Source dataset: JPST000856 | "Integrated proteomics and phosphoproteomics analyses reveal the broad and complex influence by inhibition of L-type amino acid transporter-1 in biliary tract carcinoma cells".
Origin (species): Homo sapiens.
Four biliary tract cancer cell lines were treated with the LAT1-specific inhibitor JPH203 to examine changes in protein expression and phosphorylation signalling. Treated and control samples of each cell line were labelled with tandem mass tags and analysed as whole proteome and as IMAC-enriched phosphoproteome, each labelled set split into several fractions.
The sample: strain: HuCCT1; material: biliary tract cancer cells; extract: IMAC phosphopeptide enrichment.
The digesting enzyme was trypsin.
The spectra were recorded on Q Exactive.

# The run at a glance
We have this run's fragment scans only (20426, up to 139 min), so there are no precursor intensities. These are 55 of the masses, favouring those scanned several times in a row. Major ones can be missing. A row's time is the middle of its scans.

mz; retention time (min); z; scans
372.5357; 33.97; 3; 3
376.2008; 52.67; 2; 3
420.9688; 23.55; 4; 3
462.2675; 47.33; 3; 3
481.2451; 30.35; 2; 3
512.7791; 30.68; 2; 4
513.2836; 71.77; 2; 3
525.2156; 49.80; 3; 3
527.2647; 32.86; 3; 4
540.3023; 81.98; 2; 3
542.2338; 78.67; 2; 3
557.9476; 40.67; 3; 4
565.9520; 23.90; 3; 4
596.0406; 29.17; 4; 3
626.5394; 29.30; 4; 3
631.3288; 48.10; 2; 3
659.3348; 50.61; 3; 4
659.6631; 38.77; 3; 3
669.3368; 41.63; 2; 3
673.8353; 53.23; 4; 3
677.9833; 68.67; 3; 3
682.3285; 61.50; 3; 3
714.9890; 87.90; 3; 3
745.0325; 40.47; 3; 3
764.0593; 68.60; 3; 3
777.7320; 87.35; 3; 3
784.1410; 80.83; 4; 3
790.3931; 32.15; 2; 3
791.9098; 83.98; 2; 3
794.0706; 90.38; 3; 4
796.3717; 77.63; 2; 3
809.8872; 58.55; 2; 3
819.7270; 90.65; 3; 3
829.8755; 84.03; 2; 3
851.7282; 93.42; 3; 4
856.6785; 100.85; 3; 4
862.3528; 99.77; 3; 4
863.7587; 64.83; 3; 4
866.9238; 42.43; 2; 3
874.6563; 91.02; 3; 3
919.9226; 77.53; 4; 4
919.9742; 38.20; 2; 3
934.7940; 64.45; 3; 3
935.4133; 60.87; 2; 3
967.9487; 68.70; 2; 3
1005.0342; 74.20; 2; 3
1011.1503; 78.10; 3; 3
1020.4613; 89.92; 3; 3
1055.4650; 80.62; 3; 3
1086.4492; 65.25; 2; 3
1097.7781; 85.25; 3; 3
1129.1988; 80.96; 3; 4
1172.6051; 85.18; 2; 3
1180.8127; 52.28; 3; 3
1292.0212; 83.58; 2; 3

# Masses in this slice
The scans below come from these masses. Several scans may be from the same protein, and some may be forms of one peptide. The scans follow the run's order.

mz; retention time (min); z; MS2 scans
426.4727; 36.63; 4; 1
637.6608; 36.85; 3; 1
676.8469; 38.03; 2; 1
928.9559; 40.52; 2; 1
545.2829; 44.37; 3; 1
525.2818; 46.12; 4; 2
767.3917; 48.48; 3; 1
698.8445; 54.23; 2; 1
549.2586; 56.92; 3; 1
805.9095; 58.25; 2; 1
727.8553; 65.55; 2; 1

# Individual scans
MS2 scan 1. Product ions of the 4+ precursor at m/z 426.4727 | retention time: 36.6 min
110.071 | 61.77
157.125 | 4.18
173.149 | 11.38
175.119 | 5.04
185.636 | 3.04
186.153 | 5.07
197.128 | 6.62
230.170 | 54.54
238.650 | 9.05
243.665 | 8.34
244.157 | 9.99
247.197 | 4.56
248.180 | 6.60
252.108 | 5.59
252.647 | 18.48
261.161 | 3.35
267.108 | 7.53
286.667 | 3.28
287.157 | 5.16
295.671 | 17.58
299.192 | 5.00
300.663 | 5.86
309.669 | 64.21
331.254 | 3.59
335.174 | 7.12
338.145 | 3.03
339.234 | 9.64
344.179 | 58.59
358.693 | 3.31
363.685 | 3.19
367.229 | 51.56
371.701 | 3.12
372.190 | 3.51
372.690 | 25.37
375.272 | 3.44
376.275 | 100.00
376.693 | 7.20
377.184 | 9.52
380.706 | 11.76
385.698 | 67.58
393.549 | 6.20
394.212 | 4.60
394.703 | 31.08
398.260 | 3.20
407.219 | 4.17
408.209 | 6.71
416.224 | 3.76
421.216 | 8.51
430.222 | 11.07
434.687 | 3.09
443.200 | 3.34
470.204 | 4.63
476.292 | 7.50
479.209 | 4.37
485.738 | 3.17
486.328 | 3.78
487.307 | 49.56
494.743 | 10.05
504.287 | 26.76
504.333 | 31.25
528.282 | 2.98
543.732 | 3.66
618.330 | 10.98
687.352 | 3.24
Match: [+229.1629]-HHNS[+79.9663]TAELQK[+229.1629]
ID confidence: 0.90
Other possibilities: [+229.1629]-HHNST[+79.9663]AELQK[+229.1629] - 0.05
The site of the modification is ambiguous.
From: Multidrug resistance-associated protein 1 (ABCC1, P33527)
Assignments for the leading candidate:
m/z 376.275: y1+
m/z 504.333: y2+
m/z 367.229: b1+
m/z 504.287: b2+
m/z 252.647: b2++
m/z 618.330: b3+
m/z 309.669: b3++
m/z 479.209: b6++
m/z 543.732: b7++
m/z 443.200: b9+++
m/z 487.307: y2-NH3+
m/z 244.157: y2-NH3++
m/z 300.663: b3-H2O++
m/z 687.352: b4-H3PO4+
m/z 344.179: b4-H3PO4++
m/z 394.703: b5-H3PO4++
m/z 434.687: b5-H2O++
m/z 430.222: b6-H3PO4++
m/z 470.204: b6-H2O++
m/z 494.743: b7-H3PO4++
m/z 339.234: a1+
m/z 476.292: a2+
m/z 252.108: HN internal
m/z 110.071: H immonium
m/z 230.170: intact tag

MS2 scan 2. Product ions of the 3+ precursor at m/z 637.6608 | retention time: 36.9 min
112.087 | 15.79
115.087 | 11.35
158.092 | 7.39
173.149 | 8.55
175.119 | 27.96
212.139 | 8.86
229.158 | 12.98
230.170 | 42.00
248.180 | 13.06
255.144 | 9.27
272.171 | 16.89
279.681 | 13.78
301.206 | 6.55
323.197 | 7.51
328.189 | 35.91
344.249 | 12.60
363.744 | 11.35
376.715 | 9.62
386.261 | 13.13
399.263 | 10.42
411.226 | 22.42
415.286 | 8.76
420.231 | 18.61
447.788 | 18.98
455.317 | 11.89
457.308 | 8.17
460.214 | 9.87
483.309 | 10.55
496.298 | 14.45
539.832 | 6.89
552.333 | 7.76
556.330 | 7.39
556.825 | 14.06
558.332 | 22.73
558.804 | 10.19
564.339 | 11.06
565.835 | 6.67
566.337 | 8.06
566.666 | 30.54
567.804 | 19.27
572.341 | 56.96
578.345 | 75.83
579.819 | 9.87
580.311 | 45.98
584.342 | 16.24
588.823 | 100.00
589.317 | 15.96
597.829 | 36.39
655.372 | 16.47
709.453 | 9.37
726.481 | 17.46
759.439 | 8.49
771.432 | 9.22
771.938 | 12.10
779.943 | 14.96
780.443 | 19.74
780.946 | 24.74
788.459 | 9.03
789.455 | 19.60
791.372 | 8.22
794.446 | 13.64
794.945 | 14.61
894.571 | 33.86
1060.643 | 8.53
Match: [+229.1629]-ARES[+79.9663]ENTIAAREVR
ID confidence: 0.85
From: Coiled-coil domain-containing protein 180 (CCDC180, Q9P1Z9)
Assignments:
m/z 175.119: y1+
m/z 579.819: y10++
m/z 301.206: b1+
m/z 457.308: b2+
m/z 229.158: b2++
m/z 158.092: y1-NH3+
m/z 655.372: b4-H3PO4+
m/z 328.189: b4-H3PO4++
m/z 112.087: R-NH3 immonium
m/z 230.170: intact tag

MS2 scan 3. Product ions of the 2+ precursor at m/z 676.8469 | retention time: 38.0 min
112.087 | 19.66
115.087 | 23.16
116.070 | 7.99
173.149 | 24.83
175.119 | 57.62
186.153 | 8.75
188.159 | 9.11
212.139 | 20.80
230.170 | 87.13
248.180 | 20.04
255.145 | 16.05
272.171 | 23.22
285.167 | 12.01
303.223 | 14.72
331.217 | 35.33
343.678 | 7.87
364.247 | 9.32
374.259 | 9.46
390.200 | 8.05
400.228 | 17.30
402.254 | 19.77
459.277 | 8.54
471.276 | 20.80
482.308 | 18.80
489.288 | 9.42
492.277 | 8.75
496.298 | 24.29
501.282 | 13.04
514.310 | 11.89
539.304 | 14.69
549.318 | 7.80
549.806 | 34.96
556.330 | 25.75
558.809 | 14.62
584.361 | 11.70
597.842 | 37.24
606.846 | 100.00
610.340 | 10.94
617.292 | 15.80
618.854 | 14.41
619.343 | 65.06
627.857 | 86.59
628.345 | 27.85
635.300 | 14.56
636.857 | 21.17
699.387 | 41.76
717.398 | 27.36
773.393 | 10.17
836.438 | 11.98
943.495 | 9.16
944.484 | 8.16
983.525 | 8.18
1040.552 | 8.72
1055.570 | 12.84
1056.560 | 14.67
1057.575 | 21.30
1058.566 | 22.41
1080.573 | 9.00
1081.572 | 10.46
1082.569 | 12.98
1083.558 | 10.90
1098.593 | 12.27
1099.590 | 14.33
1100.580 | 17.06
Match: [+229.1629]-TAGPELGS[+79.9663]RR
ID confidence: 0.40
From: Interleukin-1 receptor-like 2 (IL1RL2, Q9HB29), if the peptide is right
Assignments:
m/z 175.119: y1+
m/z 331.217: b1+
m/z 402.254: b2+
m/z 459.277: b3+
m/z 556.330: b4+
m/z 699.387: y6-H3PO4+
m/z 303.223: a1+
m/z 374.259: a2+
m/z 627.857: precursor-H3PO4++
m/z 112.087: R-NH3 immonium
m/z 230.170: intact tag

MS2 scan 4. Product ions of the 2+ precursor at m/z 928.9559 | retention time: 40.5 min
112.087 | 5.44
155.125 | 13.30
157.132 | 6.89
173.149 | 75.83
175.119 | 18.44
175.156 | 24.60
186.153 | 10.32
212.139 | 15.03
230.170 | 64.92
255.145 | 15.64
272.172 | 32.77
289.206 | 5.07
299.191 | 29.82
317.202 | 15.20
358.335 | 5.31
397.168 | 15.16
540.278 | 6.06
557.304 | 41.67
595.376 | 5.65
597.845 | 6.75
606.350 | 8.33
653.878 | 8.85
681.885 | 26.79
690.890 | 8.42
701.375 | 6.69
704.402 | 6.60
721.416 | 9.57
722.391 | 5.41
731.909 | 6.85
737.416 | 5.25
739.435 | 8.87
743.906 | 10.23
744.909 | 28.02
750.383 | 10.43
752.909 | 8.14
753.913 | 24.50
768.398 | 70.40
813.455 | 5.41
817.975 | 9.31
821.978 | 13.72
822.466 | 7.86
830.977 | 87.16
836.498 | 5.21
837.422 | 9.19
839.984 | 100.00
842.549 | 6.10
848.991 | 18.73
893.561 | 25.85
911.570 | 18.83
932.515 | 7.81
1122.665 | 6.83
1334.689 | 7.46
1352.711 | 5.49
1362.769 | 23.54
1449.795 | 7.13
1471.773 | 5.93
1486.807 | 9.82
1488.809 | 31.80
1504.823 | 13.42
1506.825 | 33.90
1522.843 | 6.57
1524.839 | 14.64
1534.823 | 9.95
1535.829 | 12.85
Match: [+229.1629]-S[+79.9663]PAK[+229.1629]S[+79.9663]PNPSTPR
ID confidence: 0.95
From: Ribosomal L1 domain-containing protein 1 (RSL1D1, O76021)
Assignments:
m/z 175.119: y1+
m/z 272.172: y2+
m/z 557.304: y5+
m/z 768.398: y7+
m/z 397.168: b1+
m/z 255.145: y2-NH3+
m/z 540.278: y5-NH3+
m/z 750.383: y7-H2O+
m/z 837.422: y8-H3PO4+
m/z 597.845: y9-H3PO4++
m/z 1362.769: y11-H3PO4+
m/z 681.885: y11-H3PO4++
m/z 112.087: R-NH3 immonium
m/z 230.170: intact tag

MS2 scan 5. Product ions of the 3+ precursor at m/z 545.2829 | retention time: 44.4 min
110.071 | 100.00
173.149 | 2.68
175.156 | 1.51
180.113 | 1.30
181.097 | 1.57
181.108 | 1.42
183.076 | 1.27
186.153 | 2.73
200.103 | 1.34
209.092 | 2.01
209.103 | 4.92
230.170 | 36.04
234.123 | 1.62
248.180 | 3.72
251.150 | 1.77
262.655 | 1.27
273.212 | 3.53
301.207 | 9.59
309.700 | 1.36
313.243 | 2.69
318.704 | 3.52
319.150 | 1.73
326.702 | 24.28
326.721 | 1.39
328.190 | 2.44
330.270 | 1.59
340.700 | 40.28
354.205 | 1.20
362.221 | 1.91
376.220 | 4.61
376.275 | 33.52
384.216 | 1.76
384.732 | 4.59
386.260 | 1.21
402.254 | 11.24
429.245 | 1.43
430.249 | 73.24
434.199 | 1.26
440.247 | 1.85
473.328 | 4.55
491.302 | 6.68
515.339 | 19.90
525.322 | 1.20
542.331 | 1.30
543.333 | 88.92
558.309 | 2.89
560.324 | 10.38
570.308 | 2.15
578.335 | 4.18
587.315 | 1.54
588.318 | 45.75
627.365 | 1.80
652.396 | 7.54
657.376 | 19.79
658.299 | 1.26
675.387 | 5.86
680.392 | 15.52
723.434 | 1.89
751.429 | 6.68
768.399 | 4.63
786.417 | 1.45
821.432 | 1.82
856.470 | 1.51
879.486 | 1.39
Match: [+229.1629]-AEIHAQPS[+79.9663]DK[+229.1629]
ID confidence: 0.99
From: Isoform Alpha-6X1A of Integrin alpha-6 (ITGA6, P23229-2) (or a close relative)
Assignments:
m/z 376.275: y1+
m/z 491.302: y2+
m/z 658.299: y3+
m/z 301.207: b1+
m/z 430.249: b2+
m/z 543.333: b3+
m/z 680.392: b4+
m/z 340.700: b4++
m/z 751.429: b5+
m/z 376.220: b5++
m/z 879.486: b6+
m/z 440.247: b6++
m/z 560.324: y3-H3PO4+
m/z 657.376: y4-H3PO4+
m/z 856.470: y6-H3PO4+
m/z 525.322: b3-H2O+
m/z 273.212: a1+
m/z 402.254: a2+
m/z 515.339: a3+
m/z 652.396: a4+
m/z 723.434: a5+
m/z 181.108: HA-CO internal
m/z 200.103: AQ internal
m/z 209.103: HA internal
m/z 251.150: IH internal
m/z 110.071: H immonium
m/z 230.170: intact tag

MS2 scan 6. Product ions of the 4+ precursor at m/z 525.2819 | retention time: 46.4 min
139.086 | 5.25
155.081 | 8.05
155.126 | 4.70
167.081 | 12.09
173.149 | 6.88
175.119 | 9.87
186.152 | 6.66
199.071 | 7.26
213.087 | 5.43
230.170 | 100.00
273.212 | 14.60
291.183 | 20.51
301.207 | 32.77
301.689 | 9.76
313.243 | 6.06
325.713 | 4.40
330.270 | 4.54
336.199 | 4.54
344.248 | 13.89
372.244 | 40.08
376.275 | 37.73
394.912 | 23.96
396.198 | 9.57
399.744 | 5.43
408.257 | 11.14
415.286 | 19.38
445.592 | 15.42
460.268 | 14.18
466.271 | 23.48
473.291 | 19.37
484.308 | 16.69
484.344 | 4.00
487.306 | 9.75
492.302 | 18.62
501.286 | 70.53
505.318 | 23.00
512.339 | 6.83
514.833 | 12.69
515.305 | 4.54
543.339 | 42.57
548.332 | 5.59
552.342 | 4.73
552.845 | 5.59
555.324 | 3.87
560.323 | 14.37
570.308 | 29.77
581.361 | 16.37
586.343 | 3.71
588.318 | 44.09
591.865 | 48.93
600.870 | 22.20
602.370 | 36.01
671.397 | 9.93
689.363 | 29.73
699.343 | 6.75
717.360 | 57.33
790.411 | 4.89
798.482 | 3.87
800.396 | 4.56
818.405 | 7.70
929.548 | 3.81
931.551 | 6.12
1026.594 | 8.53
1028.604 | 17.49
Match: [+229.1629]-AAESETPGK[+229.1629]S[+79.9663]PEK[+229.1629]
ID confidence: 0.99
From: Ribosomal L1 domain-containing protein 1 (RSL1D1, O76021)
Assignments:
m/z 376.275: y1+
m/z 505.318: y2+
m/z 602.370: y3+
m/z 301.689: y3++
m/z 301.207: b1+
m/z 372.244: b2+
m/z 501.286: b3+
m/z 588.318: b4+
m/z 717.360: b5+
m/z 818.405: b6+
m/z 487.306: y2-H2O+
m/z 671.397: y4-H3PO4+
m/z 336.199: y4-H3PO4++
m/z 514.833: y5-H3PO4++
m/z 543.339: y6-H3PO4++
m/z 591.865: y7-H3PO4++
m/z 790.411: y10-H2O++
m/z 570.308: b4-H2O+
m/z 699.343: b5-H2O+
m/z 800.396: b6-H2O+
m/z 273.212: a1+
m/z 344.248: a2+
m/z 473.291: a3+
m/z 560.323: a4+
m/z 689.363: a5+
m/z 155.081: PG internal
m/z 415.286: GK[+229.1629] internal
m/z 512.339: PGK[+229.1629] internal
m/z 230.170: intact tag

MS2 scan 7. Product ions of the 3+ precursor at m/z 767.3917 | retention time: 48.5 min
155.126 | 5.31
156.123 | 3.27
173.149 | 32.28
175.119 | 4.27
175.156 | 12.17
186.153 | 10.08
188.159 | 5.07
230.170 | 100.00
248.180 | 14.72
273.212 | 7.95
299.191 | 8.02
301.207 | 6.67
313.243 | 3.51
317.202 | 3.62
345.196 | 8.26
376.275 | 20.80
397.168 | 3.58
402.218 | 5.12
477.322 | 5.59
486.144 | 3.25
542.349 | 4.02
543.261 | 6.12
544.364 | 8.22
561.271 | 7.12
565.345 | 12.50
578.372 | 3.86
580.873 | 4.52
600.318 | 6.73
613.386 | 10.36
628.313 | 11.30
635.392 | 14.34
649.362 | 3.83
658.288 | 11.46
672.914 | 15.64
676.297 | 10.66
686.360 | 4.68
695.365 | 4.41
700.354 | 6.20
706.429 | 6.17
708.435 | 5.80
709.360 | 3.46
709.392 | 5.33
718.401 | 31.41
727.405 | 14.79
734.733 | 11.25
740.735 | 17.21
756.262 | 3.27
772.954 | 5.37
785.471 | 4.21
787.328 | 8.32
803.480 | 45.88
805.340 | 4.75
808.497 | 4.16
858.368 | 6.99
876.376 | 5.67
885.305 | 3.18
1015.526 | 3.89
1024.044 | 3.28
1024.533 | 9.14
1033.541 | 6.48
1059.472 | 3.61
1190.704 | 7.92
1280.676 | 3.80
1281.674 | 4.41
Match: [+229.1629]-S[+79.9663]EDDEAPSK[+229.1629]PAGTTK[+229.1629]
ID confidence: 0.98
From: Nucleolar and coiled-body phosphoprotein 1 (NOLC1, Q14978)
Assignments:
m/z 376.275: y1+
m/z 477.322: y2+
m/z 578.372: y3+
m/z 635.392: y4+
m/z 706.429: y5+
m/z 803.480: y6+
m/z 580.873: y7++
m/z 672.914: y9++
m/z 708.435: y10++
m/z 772.954: y11++
m/z 397.168: b1+
m/z 756.262: b4+
m/z 885.305: b5+
m/z 785.471: y6-H2O+
m/z 543.261: b3-H3PO4+
m/z 658.288: b4-H3PO4+
m/z 787.328: b5-H3PO4+
m/z 858.368: b6-H3PO4+
m/z 700.354: b9-H3PO4++
m/z 734.733: precursor-H3PO4+++
m/z 542.349: PSK[+229.1629] internal
m/z 613.386: APSK[+229.1629] internal
m/z 230.170: intact tag

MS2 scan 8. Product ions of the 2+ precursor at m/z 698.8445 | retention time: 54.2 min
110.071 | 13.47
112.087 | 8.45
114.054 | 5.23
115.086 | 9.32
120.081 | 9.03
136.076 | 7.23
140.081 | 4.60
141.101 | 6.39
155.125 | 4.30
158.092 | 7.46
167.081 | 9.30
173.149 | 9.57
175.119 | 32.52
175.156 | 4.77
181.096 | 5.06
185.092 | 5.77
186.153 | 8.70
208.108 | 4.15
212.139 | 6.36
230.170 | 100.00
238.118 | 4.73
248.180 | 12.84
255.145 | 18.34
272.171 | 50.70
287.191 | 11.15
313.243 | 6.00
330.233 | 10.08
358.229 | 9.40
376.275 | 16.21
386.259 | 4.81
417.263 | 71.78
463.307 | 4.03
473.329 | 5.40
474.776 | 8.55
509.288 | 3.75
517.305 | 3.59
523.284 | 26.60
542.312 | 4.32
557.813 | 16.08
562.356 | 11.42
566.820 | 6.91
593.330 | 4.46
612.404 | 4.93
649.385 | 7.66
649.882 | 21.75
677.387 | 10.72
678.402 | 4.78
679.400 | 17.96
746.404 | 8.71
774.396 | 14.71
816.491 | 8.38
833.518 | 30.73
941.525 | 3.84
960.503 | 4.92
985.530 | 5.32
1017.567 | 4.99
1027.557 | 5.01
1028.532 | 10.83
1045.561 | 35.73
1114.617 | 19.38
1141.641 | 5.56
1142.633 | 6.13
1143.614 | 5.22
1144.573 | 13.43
Match: [+42.0106]-AAPS[+79.9663]DGFK[+229.1629]PR
ID confidence: 0.99
From: Ribosomal RNA small subunit methyltransferase NEP1 (EMG1, Q92979)
Assignments:
m/z 175.119: y1+
m/z 272.171: y2+
m/z 833.518: y5+
m/z 417.263: y5++
m/z 474.776: y6++
m/z 114.054: b1+
m/z 185.092: b2+
m/z 158.092: y1-NH3+
m/z 255.145: y2-NH3+
m/z 612.404: y3-NH3+
m/z 816.491: y5-NH3+
m/z 1017.567: y7-H3PO4+
m/z 509.288: y7-H3PO4++
m/z 1114.617: y8-H3PO4+
m/z 557.813: y8-H3PO4++
m/z 593.330: y9-H3PO4++
m/z 167.081: b2-H2O+
m/z 562.356: GFK[+229.1629] internal
m/z 112.087: R-NH3 immonium
m/z 120.081: F immonium
m/z 230.170: intact tag

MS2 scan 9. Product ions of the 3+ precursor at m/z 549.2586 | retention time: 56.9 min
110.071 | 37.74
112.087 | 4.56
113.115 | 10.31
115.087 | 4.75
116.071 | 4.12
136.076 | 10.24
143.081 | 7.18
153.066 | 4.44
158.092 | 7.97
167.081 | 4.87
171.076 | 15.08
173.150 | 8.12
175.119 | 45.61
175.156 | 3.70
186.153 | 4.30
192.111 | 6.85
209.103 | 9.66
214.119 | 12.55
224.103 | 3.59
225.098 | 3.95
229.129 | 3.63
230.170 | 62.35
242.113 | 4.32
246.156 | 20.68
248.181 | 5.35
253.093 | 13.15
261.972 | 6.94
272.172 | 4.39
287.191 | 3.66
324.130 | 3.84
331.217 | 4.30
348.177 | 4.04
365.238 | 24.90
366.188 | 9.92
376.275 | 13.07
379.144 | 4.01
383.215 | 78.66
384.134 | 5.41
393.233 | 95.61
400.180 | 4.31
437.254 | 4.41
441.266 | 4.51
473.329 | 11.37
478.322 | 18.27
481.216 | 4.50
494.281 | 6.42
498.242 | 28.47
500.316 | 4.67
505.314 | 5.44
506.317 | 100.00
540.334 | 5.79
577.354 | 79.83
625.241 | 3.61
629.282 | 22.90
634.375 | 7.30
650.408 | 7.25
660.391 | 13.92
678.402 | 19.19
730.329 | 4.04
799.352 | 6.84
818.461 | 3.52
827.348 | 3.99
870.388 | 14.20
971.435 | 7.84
Match: [+229.1629]-YLATAS[+79.9663]TMDHAR
ID confidence: 0.98
From: Myelin basic protein (MBP, P02686)
Assignments:
m/z 175.119: y1+
m/z 246.156: y2+
m/z 383.215: y3+
m/z 192.111: y3++
m/z 498.242: y4+
m/z 629.282: y5+
m/z 730.329: y6+
m/z 393.233: b1+
m/z 506.317: b2+
m/z 577.354: b3+
m/z 678.402: b4+
m/z 158.092: y1-NH3+
m/z 229.129: y2-NH3+
m/z 366.188: y3-NH3+
m/z 481.216: y4-NH3+
m/z 799.352: y7-H3PO4+
m/z 400.180: y7-H3PO4++
m/z 870.388: y8-H3PO4+
m/z 971.435: y9-H3PO4+
m/z 660.391: b4-H2O+
m/z 818.461: b6-H3PO4+
m/z 365.238: a1+
m/z 478.322: a2+
m/z 650.408: a4+
m/z 209.103: HA internal
m/z 225.098: DH-CO internal
m/z 253.093: DH internal
m/z 324.130: DHA internal
m/z 384.134: MDH internal
m/z 110.071: H immonium
m/z 112.087: R-NH3 immonium
m/z 136.076: Y immonium
m/z 230.170: intact tag

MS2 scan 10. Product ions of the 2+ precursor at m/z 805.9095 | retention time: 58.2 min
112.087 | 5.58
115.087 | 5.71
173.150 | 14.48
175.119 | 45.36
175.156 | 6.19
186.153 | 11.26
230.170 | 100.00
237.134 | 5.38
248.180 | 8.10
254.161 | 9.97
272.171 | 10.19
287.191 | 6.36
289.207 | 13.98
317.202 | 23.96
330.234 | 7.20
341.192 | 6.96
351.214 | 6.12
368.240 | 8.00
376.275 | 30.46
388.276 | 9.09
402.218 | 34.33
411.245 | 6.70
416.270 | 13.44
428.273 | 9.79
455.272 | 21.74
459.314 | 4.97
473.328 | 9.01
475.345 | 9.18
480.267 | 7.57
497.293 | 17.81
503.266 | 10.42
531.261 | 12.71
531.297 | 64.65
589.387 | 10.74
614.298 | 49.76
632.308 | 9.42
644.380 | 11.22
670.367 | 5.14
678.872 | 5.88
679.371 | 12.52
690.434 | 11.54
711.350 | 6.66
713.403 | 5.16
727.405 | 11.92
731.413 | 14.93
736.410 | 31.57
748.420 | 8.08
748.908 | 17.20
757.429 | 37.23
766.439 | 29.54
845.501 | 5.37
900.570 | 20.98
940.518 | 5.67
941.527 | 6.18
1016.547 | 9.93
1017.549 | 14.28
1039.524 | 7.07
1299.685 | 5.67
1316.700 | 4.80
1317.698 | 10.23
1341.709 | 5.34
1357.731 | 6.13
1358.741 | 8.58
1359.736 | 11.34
Match: [+229.1629]-SVDISLGDS[+79.9663]PRR
ID confidence: 0.99
From: Pleckstrin homology domain-containing family A member 7 (PLEKHA7, Q6IQ23)
Assignments:
m/z 175.119: y1+
m/z 428.273: y3+
m/z 317.202: b1+
m/z 416.270: b2+
m/z 531.297: b3+
m/z 644.380: b4+
m/z 731.413: b5+
m/z 1016.547: b8+
m/z 411.245: y3-NH3+
m/z 497.293: y4-H3PO4+
m/z 713.403: b5-H2O+
m/z 289.207: a1+
m/z 388.276: a2+
m/z 112.087: R-NH3 immonium
m/z 230.170: intact tag

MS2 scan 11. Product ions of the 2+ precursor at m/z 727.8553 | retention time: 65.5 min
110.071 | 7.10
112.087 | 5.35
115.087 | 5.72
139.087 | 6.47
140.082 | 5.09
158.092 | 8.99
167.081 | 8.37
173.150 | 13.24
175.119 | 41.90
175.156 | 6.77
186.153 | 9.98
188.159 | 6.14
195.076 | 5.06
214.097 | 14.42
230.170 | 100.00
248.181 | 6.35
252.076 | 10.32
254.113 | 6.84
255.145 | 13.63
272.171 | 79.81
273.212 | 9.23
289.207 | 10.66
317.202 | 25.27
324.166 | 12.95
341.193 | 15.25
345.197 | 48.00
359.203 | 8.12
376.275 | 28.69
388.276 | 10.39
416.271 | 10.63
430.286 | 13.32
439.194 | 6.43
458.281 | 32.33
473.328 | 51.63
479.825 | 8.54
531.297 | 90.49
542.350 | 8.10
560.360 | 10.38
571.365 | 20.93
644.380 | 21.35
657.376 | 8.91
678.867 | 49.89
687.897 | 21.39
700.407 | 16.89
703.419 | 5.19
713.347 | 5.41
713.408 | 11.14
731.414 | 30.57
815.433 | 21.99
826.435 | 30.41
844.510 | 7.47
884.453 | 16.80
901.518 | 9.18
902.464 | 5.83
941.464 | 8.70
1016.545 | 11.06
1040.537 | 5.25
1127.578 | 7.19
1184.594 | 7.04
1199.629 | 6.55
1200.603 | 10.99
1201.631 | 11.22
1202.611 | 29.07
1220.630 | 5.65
Against scan 10, this peptide measures about 156.11 Da lighter. The peaks in common include that scan's b1+, b2+, b3+, b4+, b5+, b8+ and y1+. Shifted by that mass: scan 10's y3+ to 272.171 (y2+ here).
Match: [+229.1629]-SVDISLGDS[+79.9663]PR
ID confidence: 0.99
From: Pleckstrin homology domain-containing family A member 7 (PLEKHA7, Q6IQ23)
Assignments:
m/z 175.119: y1+
m/z 272.171: y2+
m/z 317.202: b1+
m/z 416.271: b2+
m/z 531.297: b3+
m/z 644.380: b4+
m/z 731.414: b5+
m/z 901.518: b7+
m/z 1016.545: b8+
m/z 158.092: y1-NH3+
m/z 255.145: y2-NH3+
m/z 341.193: y3-H3PO4+
m/z 826.435: y8-H3PO4+
m/z 941.464: y9-H3PO4+
m/z 1040.537: y10-H3PO4+
m/z 713.408: b5-H2O+
m/z 289.207: a1+
m/z 388.276: a2+
m/z 703.419: a5+
m/z 678.867: precursor-H3PO4++
m/z 112.087: R-NH3 immonium
m/z 230.170: intact tag

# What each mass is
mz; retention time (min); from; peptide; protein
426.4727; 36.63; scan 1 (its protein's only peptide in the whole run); [+229.1629]-HHNS[+79.9663]TAELQK[+229.1629] (site uncertain); ABCC1 (rests on one peptide)
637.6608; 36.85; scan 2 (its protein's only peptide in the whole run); [+229.1629]-ARES[+79.9663]ENTIAAREVR; CCDC180 (rests on one peptide)
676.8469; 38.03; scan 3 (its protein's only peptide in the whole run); [+229.1629]-TAGPELGS[+79.9663]RR (only a guess); IL1RL2, if the peptide is right (rests on one peptide)
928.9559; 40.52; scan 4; [+229.1629]-S[+79.9663]PAK[+229.1629]S[+79.9663]PNPSTPR; RSL1D1
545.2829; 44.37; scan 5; [+229.1629]-AEIHAQPS[+79.9663]DK[+229.1629]; ITGA6 (or a close relative)
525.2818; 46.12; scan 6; [+229.1629]-AAESETPGK[+229.1629]S[+79.9663]PEK[+229.1629]; RSL1D1
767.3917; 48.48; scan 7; [+229.1629]-S[+79.9663]EDDEAPSK[+229.1629]PAGTTK[+229.1629]; NOLC1
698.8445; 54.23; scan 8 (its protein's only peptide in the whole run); [+42.0106]-AAPS[+79.9663]DGFK[+229.1629]PR; EMG1 (rests on one peptide)
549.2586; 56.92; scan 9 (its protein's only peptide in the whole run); [+229.1629]-YLATAS[+79.9663]TMDHAR; MBP (rests on one peptide)
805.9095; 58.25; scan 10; [+229.1629]-SVDISLGDS[+79.9663]PRR; PLEKHA7
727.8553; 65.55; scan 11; [+229.1629]-SVDISLGDS[+79.9663]PR; PLEKHA7

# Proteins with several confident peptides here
- Scans 4 and 6: 2 peptides of Ribosomal L1 domain-containing protein 1 (RSL1D1, O76021). These scans cover residues 392-403 and 418-430 of its 490 residues.
- Scans 10 and 11: 2 peptides of Pleckstrin homology domain-containing family A member 7 (PLEKHA7, Q6IQ23). These scans cover residues 604-615 of its 1121 residues.